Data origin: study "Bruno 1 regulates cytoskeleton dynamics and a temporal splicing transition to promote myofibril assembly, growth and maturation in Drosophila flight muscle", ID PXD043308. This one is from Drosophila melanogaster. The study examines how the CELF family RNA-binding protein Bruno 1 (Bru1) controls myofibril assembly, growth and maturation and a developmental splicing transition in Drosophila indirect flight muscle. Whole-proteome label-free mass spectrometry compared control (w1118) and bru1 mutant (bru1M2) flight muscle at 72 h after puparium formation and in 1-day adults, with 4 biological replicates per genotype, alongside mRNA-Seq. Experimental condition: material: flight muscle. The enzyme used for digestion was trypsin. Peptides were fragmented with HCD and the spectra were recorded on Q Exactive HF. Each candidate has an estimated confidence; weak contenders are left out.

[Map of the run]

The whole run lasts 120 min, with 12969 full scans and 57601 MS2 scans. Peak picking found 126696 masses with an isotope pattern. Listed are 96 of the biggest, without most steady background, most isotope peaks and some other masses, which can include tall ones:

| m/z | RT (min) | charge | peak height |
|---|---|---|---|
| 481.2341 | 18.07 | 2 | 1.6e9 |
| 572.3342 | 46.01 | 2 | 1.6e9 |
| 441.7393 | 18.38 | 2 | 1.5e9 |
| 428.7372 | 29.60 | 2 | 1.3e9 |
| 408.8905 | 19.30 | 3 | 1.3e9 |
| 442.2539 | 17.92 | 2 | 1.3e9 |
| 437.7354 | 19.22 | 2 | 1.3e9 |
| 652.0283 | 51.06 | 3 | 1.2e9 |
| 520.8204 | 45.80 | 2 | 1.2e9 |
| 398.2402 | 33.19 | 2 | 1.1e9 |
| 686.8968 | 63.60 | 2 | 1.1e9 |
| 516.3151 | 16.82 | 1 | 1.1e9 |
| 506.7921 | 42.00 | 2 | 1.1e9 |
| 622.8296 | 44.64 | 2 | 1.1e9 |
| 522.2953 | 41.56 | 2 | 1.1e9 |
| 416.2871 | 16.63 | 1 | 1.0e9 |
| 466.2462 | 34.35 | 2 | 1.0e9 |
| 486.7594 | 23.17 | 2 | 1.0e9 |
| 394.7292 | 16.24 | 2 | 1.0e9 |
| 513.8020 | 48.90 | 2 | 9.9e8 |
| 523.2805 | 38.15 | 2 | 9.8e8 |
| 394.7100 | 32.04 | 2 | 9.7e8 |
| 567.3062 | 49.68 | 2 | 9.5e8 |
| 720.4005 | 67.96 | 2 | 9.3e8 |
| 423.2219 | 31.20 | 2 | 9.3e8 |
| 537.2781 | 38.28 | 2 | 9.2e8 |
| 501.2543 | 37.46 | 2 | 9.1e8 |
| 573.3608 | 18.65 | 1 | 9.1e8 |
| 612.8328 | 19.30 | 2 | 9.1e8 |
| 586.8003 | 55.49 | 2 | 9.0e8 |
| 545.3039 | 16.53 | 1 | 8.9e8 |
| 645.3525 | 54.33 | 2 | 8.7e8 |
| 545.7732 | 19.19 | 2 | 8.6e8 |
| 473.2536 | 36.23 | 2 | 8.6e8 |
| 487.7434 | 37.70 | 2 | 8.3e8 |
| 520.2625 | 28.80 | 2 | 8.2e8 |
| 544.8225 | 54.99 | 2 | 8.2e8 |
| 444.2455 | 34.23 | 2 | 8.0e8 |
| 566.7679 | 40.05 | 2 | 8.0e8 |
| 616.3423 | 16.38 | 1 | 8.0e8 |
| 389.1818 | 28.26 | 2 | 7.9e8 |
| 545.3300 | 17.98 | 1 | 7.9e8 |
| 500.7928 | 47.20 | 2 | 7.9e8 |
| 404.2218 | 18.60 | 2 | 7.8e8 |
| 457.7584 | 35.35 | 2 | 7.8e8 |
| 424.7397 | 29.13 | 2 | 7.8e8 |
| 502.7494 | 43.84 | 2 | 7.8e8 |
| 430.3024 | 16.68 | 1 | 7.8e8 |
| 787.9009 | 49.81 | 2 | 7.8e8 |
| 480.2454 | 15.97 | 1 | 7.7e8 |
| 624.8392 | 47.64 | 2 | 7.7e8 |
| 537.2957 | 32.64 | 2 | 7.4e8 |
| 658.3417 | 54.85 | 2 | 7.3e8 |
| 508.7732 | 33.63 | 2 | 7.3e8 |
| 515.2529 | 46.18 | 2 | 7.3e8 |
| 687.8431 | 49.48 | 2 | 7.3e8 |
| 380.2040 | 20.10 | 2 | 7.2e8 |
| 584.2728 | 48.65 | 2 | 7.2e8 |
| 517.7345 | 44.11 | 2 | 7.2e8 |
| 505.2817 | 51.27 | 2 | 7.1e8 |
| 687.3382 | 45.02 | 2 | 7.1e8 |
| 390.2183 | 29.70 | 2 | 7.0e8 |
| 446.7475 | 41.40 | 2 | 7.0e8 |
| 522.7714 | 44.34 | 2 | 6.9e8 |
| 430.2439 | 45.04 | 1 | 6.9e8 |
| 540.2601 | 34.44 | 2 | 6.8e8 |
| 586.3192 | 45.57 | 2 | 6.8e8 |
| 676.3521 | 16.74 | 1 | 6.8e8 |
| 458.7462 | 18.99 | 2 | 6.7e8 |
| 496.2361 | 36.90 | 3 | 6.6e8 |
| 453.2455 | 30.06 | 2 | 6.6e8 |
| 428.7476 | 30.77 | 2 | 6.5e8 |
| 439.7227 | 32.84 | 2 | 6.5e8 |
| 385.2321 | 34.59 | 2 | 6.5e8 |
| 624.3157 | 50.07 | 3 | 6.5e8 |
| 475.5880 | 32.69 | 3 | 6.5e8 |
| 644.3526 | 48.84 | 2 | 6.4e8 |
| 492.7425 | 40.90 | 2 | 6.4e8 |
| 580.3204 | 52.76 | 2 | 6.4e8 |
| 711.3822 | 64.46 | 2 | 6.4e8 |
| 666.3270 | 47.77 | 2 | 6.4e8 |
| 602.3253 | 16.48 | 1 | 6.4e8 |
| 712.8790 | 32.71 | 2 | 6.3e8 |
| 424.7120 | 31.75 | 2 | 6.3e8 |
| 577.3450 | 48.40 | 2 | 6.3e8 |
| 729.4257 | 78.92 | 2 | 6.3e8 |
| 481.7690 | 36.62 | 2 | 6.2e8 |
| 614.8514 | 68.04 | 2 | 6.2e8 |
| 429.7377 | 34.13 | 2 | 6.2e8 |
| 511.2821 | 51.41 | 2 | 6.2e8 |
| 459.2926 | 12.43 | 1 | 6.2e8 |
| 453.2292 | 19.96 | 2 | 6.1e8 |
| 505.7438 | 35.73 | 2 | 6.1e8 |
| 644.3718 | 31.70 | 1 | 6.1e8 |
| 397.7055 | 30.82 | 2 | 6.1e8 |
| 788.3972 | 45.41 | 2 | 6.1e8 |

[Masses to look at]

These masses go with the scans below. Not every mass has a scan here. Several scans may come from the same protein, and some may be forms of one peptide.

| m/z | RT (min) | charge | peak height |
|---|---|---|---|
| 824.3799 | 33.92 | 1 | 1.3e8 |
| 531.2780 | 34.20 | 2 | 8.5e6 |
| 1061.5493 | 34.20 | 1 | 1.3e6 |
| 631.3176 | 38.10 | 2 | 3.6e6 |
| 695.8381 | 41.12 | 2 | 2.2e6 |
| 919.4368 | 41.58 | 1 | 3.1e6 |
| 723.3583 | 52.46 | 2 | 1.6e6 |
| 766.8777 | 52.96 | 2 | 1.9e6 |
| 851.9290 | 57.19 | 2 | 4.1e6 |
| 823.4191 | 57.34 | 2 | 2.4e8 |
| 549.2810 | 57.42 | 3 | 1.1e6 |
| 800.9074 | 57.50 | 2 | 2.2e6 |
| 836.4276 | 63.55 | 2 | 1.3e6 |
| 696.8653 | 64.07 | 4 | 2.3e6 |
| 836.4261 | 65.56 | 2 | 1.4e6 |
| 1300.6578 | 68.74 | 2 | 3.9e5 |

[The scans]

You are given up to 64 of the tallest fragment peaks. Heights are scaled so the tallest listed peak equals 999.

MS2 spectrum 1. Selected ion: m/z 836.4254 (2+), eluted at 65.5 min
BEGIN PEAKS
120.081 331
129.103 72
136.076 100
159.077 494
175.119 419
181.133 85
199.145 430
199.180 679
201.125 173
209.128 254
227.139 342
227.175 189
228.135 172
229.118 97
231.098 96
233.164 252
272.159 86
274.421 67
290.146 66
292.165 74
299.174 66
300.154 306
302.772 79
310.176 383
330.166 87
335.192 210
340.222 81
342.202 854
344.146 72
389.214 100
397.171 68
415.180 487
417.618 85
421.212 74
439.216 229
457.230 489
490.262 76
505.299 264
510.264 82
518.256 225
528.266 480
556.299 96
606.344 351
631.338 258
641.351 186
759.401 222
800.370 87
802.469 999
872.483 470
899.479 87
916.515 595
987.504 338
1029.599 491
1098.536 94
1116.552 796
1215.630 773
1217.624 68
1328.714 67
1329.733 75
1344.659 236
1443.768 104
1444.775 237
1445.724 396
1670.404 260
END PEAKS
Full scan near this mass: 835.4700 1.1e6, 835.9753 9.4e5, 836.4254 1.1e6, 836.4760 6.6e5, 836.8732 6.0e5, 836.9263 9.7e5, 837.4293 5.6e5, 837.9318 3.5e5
Best hit: [Delta:H(2)C(2)]-LSTEVEDLQLEVDR
Probability correct: 0.85
From: Myosin heavy chain, muscle (Mhc, P05661)
Peak labels: 175.119 -> y1+; 290.146 -> y2+; 389.214 -> y3+; 518.256 -> y4+; 631.338 -> y5+; 759.401 -> y6+; 872.483 -> y7+; 987.504 -> y8+; 1116.552 -> y9+; 1215.630 -> y10+; 1344.659 -> y11+; 1445.724 -> y12+; 227.139 -> b2+; 457.230 -> b4+; 556.299 -> b5+; 800.370 -> b7+; 1098.536 -> y9-H2O+; 209.128 -> b2-H2O+; 310.176 -> b3-H2O+; 439.216 -> b4-H2O+; 199.145 -> a2+; 201.125 -> internal EV-CO; 229.118 -> internal EV; 231.098 -> internal TE; 330.166 -> internal TEV; 342.202 -> internal LEV; 344.146 -> internal VED

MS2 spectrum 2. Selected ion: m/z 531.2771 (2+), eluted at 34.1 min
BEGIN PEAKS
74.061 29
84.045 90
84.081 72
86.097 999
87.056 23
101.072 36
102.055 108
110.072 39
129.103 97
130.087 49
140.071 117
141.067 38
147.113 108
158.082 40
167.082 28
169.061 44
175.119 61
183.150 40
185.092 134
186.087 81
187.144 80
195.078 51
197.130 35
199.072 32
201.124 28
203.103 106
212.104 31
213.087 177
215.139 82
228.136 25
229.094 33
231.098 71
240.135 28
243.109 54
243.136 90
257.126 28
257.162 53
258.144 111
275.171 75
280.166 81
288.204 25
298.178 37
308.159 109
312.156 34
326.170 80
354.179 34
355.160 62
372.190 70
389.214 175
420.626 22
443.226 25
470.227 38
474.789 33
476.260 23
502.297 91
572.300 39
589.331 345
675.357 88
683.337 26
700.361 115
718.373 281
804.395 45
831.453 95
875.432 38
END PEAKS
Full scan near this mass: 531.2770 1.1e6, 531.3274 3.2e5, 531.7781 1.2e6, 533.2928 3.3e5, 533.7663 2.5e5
Best hit: ETIESLNQK
Probability correct: 0.99
From: Myosin heavy chain, muscle (Mhc, P05661)
Peak labels: 147.113 -> y1+; 275.171 -> y2+; 389.214 -> y3+; 502.297 -> y4+; 589.331 -> y5+; 718.373 -> y6+; 831.453 -> y7+; 231.098 -> b2+; 129.103 -> y1-H2O+; 130.087 -> y1-NH3+; 257.162 -> y2-H2O+; 258.144 -> y2-NH3+; 372.190 -> y3-NH3+; 572.300 -> y5-NH3+; 700.361 -> y6-H2O+; 213.087 -> b2-H2O+; 326.170 -> b3-H2O+; 102.055 -> a1+; 203.103 -> a2+; 187.144 -> internal TI-CO; 197.130 -> internal TI-H2O; 201.124 -> internal SL; 215.139 -> internal TI; 228.136 -> internal LN; 243.109 -> internal NQ; 243.136 -> internal IE; 443.226 -> internal SLNQ; 74.061 -> imm(T); 84.045 -> imm(E-H2O); 84.081 -> imm(K-NH3); 86.097 -> imm(L/I); 87.056 -> imm(N); 101.072 -> imm(Q)

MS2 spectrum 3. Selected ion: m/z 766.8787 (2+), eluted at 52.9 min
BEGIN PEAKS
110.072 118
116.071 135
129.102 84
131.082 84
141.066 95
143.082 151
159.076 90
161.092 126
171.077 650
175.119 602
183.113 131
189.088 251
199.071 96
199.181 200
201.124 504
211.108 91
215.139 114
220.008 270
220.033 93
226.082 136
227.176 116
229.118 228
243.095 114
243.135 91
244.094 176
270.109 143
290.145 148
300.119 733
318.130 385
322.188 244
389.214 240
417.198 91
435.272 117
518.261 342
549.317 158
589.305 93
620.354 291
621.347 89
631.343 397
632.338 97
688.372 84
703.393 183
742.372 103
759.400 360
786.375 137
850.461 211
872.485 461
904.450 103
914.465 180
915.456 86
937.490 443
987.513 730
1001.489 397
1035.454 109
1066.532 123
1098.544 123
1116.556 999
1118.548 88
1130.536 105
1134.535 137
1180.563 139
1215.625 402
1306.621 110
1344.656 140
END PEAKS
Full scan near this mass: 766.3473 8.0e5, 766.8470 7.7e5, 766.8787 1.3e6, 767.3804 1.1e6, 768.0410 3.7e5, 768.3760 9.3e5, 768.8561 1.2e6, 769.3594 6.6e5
Compared with scan 1, this peptide measures about 139.09 Da lighter. Recurring here: that scan's y4+, y5+, y6+, y7+, y8+, y9+, y10+ and y11+. Moved by the same mass: that scan's b4+ to 318.130 (b3+ here), b5+ to 417.198 (b4+ here).
Best hit: STEVEDLQLEVDR
Probability correct: 0.99
From: Myosin heavy chain, muscle (Mhc, P05661)
Peak labels: 175.119 -> y1+; 290.145 -> y2+; 389.214 -> y3+; 518.261 -> y4+; 631.343 -> y5+; 759.400 -> y6+; 872.485 -> y7+; 987.513 -> y8+; 1116.556 -> y9+; 1215.625 -> y10+; 1344.656 -> y11+; 189.088 -> b2+; 318.130 -> b3+; 417.198 -> b4+; 742.372 -> y6-NH3+; 1098.544 -> y9-H2O+; 171.077 -> b2-H2O+; 300.119 -> b3-H2O+; 161.092 -> a2+; 201.124 -> internal EV-CO; 211.108 -> internal EV-H2O; 215.139 -> internal LE-CO; 229.118 -> internal EV; 243.135 -> internal LE

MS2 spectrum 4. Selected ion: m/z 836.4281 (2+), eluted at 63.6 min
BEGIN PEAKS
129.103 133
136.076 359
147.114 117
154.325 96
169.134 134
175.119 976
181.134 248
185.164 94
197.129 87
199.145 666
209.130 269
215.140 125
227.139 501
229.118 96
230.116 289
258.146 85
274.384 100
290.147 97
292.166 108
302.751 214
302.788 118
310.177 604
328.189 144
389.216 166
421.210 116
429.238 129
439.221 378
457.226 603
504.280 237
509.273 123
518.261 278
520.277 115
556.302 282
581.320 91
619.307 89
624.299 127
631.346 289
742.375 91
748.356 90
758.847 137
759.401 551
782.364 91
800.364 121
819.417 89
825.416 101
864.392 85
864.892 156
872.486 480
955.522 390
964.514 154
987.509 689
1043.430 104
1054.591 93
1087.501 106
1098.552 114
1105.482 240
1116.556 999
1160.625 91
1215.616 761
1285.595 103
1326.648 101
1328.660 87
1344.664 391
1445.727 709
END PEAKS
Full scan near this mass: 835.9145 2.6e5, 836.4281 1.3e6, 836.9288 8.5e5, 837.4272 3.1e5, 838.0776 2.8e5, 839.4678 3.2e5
The same precursor as scan 1, but 2 min earlier. The peaks in common include scan 1's y5+, y6+, y7+, y8+, y9+, y10+, y11+ and y12+.
Best hit: [Delta:H(2)C(2)]-LSTEVEDLQLEVDR
Probability correct: 0.90
From: Myosin heavy chain, muscle (Mhc, P05661)
Peak labels: 175.119 -> y1+; 290.147 -> y2+; 389.216 -> y3+; 518.261 -> y4+; 631.346 -> y5+; 759.401 -> y6+; 872.486 -> y7+; 987.509 -> y8+; 1116.556 -> y9+; 1215.616 -> y10+; 1344.664 -> y11+; 1445.727 -> y12+; 227.139 -> b2+; 328.189 -> b3+; 457.226 -> b4+; 556.302 -> b5+; 800.364 -> b7+; 742.375 -> y6-NH3+; 1098.552 -> y9-H2O+; 1326.648 -> y11-H2O+; 209.130 -> b2-H2O+; 310.177 -> b3-H2O+; 439.221 -> b4-H2O+; 782.364 -> b7-H2O+; 199.145 -> a2+; 429.238 -> a4+; 229.118 -> internal EV

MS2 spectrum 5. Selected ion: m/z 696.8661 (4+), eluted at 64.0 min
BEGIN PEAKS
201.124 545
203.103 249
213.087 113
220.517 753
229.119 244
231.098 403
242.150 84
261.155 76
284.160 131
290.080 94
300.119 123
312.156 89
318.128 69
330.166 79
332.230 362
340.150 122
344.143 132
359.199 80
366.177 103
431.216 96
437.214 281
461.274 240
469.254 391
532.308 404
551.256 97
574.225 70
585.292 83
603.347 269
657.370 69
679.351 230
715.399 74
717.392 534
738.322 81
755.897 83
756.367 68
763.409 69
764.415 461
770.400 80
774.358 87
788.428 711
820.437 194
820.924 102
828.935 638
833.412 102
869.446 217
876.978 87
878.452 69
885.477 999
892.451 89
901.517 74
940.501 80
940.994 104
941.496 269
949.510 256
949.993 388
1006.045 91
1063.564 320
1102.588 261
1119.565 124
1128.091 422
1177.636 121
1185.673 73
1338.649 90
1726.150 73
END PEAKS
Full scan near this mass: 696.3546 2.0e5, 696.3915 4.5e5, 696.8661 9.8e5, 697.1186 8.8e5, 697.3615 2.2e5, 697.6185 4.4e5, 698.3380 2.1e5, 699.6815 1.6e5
Best hit: LSTEVEDLQLEVDRANAIANAAEK[Carbamidomethyl]K
Probability correct: 0.65
Lower-ranked matches: LSTEVEDLQLEVDRANAIANAAEKK[Carbamidomethyl] (prob. 0.05)
The fragments leave the site open.
From: Myosin heavy chain, muscle (Mhc, P05661), if the peptide is right
Peak labels, assuming the first: 332.230 -> y2+; 461.274 -> y3+; 532.308 -> y4+; 603.347 -> y5+; 717.392 -> y6+; 359.199 -> y6++; 788.428 -> y7+; 901.517 -> y8+; 657.370 -> y12++; 764.415 -> y14++; 828.935 -> y15++; 885.477 -> y16++; 949.510 -> y17++; 1006.045 -> y18++; 1063.564 -> y19++; 1128.091 -> y20++; 1177.636 -> y21++; 201.124 -> b2+; 431.216 -> b4+; 774.358 -> b7+; 755.897 -> y14-NH3++; 820.437 -> y15-NH3++; 876.978 -> y16-NH3++; 940.501 -> y17-H2O++; 940.994 -> y17-NH3++; 1119.565 -> y20-NH3++; 284.160 -> b3-H2O+; 203.103 -> internal TE-CO; 213.087 -> internal TE-H2O; 229.119 -> internal EV; 231.098 -> internal TE; 242.150 -> internal LQ; 300.119 -> internal STE-H2O; 312.156 -> internal TEV-H2O; 318.128 -> internal STE; 330.166 -> internal TEV; 344.143 -> internal VED

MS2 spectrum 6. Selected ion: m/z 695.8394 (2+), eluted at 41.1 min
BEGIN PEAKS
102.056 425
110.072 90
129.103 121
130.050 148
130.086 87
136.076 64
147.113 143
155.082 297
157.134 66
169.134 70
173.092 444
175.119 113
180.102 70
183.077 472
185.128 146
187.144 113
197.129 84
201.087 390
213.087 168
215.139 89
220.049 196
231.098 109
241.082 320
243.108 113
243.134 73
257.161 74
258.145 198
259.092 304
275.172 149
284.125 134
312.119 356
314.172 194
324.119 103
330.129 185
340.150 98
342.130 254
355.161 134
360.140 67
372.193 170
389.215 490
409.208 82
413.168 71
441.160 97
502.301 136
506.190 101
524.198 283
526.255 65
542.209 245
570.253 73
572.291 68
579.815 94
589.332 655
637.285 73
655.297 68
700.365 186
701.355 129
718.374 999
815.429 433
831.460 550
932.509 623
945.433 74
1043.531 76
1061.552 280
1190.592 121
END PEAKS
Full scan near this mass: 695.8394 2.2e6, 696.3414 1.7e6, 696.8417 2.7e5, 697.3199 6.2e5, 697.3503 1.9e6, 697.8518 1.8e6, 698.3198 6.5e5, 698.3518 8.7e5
Relative to scan 2, the neutral mass is about 329.12 Da heavier. Recurring here: that scan's y1+, y2+, y3+, y4+, y5+, y6+ and y7+.
Best hit: EAEETIESLNQK
Probability correct: 0.99
From: Myosin heavy chain, muscle (Mhc, P05661)
Peak labels: 147.113 -> y1+; 275.172 -> y2+; 389.215 -> y3+; 502.301 -> y4+; 589.332 -> y5+; 718.374 -> y6+; 831.460 -> y7+; 932.509 -> y8+; 1061.552 -> y9+; 1190.592 -> y10+; 201.087 -> b2+; 330.129 -> b3+; 129.103 -> y1-H2O+; 130.086 -> y1-NH3+; 257.161 -> y2-H2O+; 258.145 -> y2-NH3+; 372.193 -> y3-NH3+; 700.365 -> y6-H2O+; 701.355 -> y6-NH3+; 1043.531 -> y9-H2O+; 183.077 -> b2-H2O+; 312.119 -> b3-H2O+; 441.160 -> b4-H2O+; 542.209 -> b5-H2O+; 655.297 -> b6-H2O+; 102.056 -> a1+; 173.092 -> a2+; 187.144 -> internal TI-CO; 197.129 -> internal TI-H2O; 213.087 -> internal ET-H2O; 215.139 -> internal TI; 231.098 -> internal ET; 241.082 -> internal EE-H2O; 243.108 -> internal NQ; 243.134 -> internal IE; 259.092 -> internal EE; 342.130 -> internal EET-H2O; 360.140 -> internal EET

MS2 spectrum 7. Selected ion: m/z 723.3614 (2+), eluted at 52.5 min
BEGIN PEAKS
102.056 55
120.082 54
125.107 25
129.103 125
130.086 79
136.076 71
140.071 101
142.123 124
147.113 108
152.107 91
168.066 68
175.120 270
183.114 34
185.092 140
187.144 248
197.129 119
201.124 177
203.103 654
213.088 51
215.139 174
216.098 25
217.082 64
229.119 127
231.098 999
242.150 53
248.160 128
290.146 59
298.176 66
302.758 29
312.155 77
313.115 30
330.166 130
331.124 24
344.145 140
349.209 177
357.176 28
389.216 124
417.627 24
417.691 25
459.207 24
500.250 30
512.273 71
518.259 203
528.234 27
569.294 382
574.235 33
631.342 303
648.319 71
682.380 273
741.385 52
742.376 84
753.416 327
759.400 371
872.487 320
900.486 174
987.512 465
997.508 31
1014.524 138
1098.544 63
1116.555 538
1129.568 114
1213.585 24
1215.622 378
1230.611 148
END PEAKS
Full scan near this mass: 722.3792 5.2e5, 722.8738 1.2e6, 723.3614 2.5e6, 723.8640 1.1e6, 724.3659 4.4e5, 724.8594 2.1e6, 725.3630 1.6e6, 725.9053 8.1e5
Against scan 3, this peptide measures about 87.03 Da lighter. Recurring here: scan 3's y3+, y4+, y5+, y6+, y7+, y8+, y9+ and y10+. Shifted by that mass: that scan's b3+ to 231.098 (b2+ here), b4+ to 330.166 (b3+ here).
Best hit: TEVEDLQLEVDR
Probability correct: 0.99
From: Myosin heavy chain, muscle (Mhc, P05661)
Peak labels: 175.120 -> y1+; 290.146 -> y2+; 389.216 -> y3+; 518.259 -> y4+; 631.342 -> y5+; 759.400 -> y6+; 872.487 -> y7+; 987.512 -> y8+; 1116.555 -> y9+; 1215.622 -> y10+; 231.098 -> b2+; 330.166 -> b3+; 459.207 -> b4+; 574.235 -> b5+; 500.250 -> y4-H2O+; 741.385 -> y6-H2O+; 742.376 -> y6-NH3+; 1098.544 -> y9-H2O+; 213.088 -> b2-H2O+; 312.155 -> b3-H2O+; 203.103 -> a2+; 201.124 -> internal EV-CO; 229.119 -> internal EV; 242.150 -> internal LQ; 344.145 -> internal VED; 357.176 -> internal DLQ; 102.056 -> imm(E)

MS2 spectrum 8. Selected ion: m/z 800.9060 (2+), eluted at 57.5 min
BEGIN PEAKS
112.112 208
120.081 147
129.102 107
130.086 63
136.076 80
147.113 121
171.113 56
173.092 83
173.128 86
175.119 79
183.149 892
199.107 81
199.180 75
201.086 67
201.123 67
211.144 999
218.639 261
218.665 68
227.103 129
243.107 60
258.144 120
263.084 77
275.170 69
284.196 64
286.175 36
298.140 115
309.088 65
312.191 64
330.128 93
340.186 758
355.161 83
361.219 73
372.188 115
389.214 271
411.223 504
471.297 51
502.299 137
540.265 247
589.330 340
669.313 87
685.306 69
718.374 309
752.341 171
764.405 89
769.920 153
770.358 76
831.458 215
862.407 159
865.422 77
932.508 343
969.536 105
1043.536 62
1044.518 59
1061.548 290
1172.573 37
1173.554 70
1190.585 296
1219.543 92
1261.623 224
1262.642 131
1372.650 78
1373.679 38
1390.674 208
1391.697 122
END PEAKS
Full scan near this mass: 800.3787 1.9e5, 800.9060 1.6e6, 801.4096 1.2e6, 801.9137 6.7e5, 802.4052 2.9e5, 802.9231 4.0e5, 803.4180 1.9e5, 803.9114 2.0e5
Against scan 6, this peptide measures about 210.13 Da heavier. Recurring here: that scan's y3+, y4+, y5+, y6+, y7+, y8+, y9+ and y10+. Moved by the same mass: scan 6's b2+ to 411.223 (b4+ here), b3+ to 540.265 (b5+ here).
Best hit: [Delta:H(2)C(2)]-LAEAEETIESLNQK
Probability correct: 0.90
From: Myosin heavy chain, muscle (Mhc, P05661)
Peak labels: 147.113 -> y1+; 275.170 -> y2+; 389.214 -> y3+; 502.299 -> y4+; 589.330 -> y5+; 718.374 -> y6+; 831.458 -> y7+; 932.508 -> y8+; 1061.548 -> y9+; 1190.585 -> y10+; 1261.623 -> y11+; 1390.674 -> y12+; 211.144 -> b2+; 340.186 -> b3+; 411.223 -> b4+; 540.265 -> b5+; 669.313 -> b6+; 770.358 -> b7+; 129.102 -> y1-H2O+; 130.086 -> y1-NH3+; 258.144 -> y2-NH3+; 372.188 -> y3-NH3+; 1043.536 -> y9-H2O+; 1044.518 -> y9-NH3+; 1172.573 -> y10-H2O+; 1173.554 -> y10-NH3+; 1372.650 -> y12-H2O+; 752.341 -> b7-H2O+; 865.422 -> b8-H2O+; 112.112 -> a1+; 183.149 -> a2+; 312.191 -> a3+; 173.092 -> internal AE-CO; 173.128 -> internal SL-CO; 201.086 -> internal AE; 201.123 -> internal SL; 243.107 -> internal NQ; 330.128 -> internal EAE

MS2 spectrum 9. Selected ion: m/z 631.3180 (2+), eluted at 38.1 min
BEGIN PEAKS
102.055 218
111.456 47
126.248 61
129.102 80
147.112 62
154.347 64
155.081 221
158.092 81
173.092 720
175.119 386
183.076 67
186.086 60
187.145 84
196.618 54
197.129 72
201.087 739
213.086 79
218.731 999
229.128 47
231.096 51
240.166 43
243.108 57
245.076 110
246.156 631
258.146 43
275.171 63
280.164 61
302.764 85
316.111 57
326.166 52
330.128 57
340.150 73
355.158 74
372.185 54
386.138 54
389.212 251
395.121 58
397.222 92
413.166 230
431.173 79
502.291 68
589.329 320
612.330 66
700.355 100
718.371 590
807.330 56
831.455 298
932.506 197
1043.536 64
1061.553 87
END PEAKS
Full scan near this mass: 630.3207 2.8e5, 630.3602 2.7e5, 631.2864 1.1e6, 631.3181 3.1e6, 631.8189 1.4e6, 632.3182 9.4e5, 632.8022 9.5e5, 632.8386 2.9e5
Relative to scan 6, this peptide measures about 129.04 Da lighter. Shared peaks include that scan's y2+, y3+, y4+, y5+, y6+, y7+, y8+ and y9+. Shifted by that mass: that scan's b3+ to 201.087 (b2+ here).
Best hit: AEETIESLNQK
Probability correct: 0.99
From: Myosin heavy chain, muscle (Mhc, P05661)
Peak labels: 147.112 -> y1+; 275.171 -> y2+; 389.212 -> y3+; 502.291 -> y4+; 589.329 -> y5+; 718.371 -> y6+; 831.455 -> y7+; 932.506 -> y8+; 1061.553 -> y9+; 201.087 -> b2+; 330.128 -> b3+; 431.173 -> b4+; 129.102 -> y1-H2O+; 258.146 -> y2-NH3+; 372.185 -> y3-NH3+; 700.355 -> y6-H2O+; 1043.536 -> y9-H2O+; 183.076 -> b2-H2O+; 413.166 -> b4-H2O+; 173.092 -> a2+; 213.086 -> internal ET-H2O; 231.096 -> internal ET; 243.108 -> internal NQ; 102.055 -> imm(E)

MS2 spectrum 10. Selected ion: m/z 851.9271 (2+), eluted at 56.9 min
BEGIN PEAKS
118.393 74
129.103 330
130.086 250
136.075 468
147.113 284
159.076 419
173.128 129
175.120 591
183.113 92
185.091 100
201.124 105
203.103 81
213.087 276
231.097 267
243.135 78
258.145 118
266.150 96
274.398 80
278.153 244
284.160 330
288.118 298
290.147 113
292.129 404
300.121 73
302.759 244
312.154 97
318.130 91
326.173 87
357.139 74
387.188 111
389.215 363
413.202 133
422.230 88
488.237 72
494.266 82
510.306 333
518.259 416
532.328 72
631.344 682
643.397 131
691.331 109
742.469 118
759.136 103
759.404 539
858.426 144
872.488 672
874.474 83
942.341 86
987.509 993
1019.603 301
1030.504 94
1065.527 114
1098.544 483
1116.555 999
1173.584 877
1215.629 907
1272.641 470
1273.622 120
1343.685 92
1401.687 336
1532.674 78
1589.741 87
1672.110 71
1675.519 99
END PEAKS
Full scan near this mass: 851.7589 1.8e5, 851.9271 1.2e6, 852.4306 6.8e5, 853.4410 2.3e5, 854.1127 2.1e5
Compared with scan 4, this peptide measures about 31.00 Da heavier. Recurring here: scan 4's y3+, y4+, y5+, y6+, y7+, y8+, y9+ and y10+.
Best hit: LSTE[Carbamidomethyl]VEDLQLEVDR
Probability correct: 0.60
Lower-ranked matches: LSTEVE[Carbamidomethyl]DLQLEVDR (prob. 0.10)
The fragments leave the site open.
From: Myosin heavy chain, muscle (Mhc, P05661), if the peptide is right
Peak labels, assuming the first: 175.120 -> y1+; 290.147 -> y2+; 389.215 -> y3+; 518.259 -> y4+; 631.344 -> y5+; 759.404 -> y6+; 872.488 -> y7+; 987.509 -> y8+; 494.266 -> y8++; 1116.555 -> y9+; 1215.629 -> y10+; 1401.687 -> y11+; 201.124 -> b2+; 488.237 -> b4+; 1098.544 -> y9-H2O+; 183.113 -> b2-H2O+; 284.160 -> b3-H2O+; 173.128 -> a2+; 243.135 -> internal LE; 288.118 -> internal TE[Carbamidomethyl]; 387.188 -> internal TE[Carbamidomethyl]V

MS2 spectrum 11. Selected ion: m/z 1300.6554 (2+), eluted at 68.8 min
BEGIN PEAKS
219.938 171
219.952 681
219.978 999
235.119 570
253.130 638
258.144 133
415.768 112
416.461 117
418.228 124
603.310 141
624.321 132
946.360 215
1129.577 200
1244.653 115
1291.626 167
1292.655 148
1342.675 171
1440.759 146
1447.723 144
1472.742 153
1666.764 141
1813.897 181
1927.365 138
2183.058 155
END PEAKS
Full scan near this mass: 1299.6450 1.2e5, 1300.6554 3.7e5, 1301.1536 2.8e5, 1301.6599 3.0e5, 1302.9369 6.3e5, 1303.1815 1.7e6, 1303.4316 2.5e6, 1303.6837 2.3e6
Best hit: LSTEVEDLQLEVDRAN[Deamidated]AIANAAEK
Probability correct: 0.55
From: Myosin heavy chain, muscle (Mhc, P05661), if the peptide is right
Peak labels: 418.228 -> y4+; 603.310 -> y6+; 1129.577 -> y11+; 1472.742 -> y14+; 1813.897 -> b16+; 2183.058 -> b20+; 258.144 -> y2-H2O+; 1291.626 -> precursor-H2O++

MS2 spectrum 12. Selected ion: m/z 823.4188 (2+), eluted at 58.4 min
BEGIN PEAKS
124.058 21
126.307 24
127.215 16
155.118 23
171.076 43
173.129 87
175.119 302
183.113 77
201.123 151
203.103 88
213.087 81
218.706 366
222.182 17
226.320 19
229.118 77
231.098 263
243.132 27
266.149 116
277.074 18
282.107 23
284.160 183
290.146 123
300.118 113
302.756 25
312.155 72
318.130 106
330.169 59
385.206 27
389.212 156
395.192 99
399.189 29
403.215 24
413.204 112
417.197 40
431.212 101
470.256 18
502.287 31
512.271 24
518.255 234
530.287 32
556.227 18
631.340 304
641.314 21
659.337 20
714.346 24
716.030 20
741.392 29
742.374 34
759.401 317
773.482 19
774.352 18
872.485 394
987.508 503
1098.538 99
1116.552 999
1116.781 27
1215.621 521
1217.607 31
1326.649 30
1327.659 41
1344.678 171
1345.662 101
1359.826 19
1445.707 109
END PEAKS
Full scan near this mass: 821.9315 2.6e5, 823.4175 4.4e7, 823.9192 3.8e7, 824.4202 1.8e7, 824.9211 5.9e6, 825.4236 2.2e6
Compared with scan 1, the neutral mass is about 26.01 Da lighter. The peaks in common include that scan's y5+, y6+, y7+, y8+, y9+, y10+, y11+ and y12+. Shifted by that mass: that scan's b2+ to 201.123, b4+ to 431.212, b5+ to 530.287, b7+ to 774.352.
Best hit: LSTEVEDLQLEVDR
Probability correct: 0.99
From: Myosin heavy chain, muscle (Mhc, P05661)
Peak labels: 175.119 -> y1+; 290.146 -> y2+; 389.212 -> y3+; 518.255 -> y4+; 631.340 -> y5+; 759.401 -> y6+; 872.485 -> y7+; 987.508 -> y8+; 1116.552 -> y9+; 1215.621 -> y10+; 1344.678 -> y11+; 1445.707 -> y12+; 201.123 -> b2+; 431.212 -> b4+; 530.287 -> b5+; 774.352 -> b7+; 741.392 -> y6-H2O+; 742.374 -> y6-NH3+; 1098.538 -> y9-H2O+; 1326.649 -> y11-H2O+; 714.346 -> y12-H2O++; 183.113 -> b2-H2O+; 284.160 -> b3-H2O+; 413.204 -> b4-H2O+; 512.271 -> b5-H2O+; 641.314 -> b6-H2O+; 173.129 -> a2+; 403.215 -> a4+; 502.287 -> a5+; 203.103 -> internal TE-CO; 213.087 -> internal TE-H2O; 229.118 -> internal EV; 231.098 -> internal TE; 243.132 -> internal LE; 300.118 -> internal STE-H2O; 318.130 -> internal STE; 417.197 -> internal STEV; 1327.659 -> y11-H2O+ isotope

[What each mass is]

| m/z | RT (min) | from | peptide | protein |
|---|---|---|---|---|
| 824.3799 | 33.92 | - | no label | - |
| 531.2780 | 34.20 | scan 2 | ETIESLNQK | Mhc |
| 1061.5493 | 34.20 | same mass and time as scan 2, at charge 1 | ETIESLNQK | Mhc |
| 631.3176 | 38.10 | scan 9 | AEETIESLNQK | Mhc |
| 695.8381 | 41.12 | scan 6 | EAEETIESLNQK | Mhc |
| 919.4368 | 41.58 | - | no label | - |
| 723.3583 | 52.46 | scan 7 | TEVEDLQLEVDR | Mhc |
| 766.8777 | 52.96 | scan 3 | STEVEDLQLEVDR | Mhc |
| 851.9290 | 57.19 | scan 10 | LSTE[Carbamidomethyl]VEDLQLEVDR (uncertain) | Mhc, if the peptide is right |
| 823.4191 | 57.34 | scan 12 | LSTEVEDLQLEVDR | Mhc |
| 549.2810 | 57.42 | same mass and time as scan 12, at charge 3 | LSTEVEDLQLEVDR | Mhc |
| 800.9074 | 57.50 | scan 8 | [Delta:H(2)C(2)]-LAEAEETIESLNQK | Mhc |
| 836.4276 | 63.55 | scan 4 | [Delta:H(2)C(2)]-LSTEVEDLQLEVDR | Mhc |
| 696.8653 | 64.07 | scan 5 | LSTEVEDLQLEVDRANAIANAAEK[Carbamidomethyl]K (uncertain) | Mhc, if the peptide is right |
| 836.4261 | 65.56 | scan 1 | [Delta:H(2)C(2)]-LSTEVEDLQLEVDR | Mhc |
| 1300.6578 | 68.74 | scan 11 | LSTEVEDLQLEVDRAN[Deamidated]AIANAAEK (uncertain) | Mhc, if the peptide is right |

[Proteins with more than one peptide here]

- Scans 1, 2, 3, 4, 6, 7, 8, 9 and 12: 7 peptides of Myosin heavy chain, muscle (Mhc, P05661). These scans cover residues 1396-1409 and 1420-1433 of its 1962 residues. Scans 5, 10 and 11 may belong here too.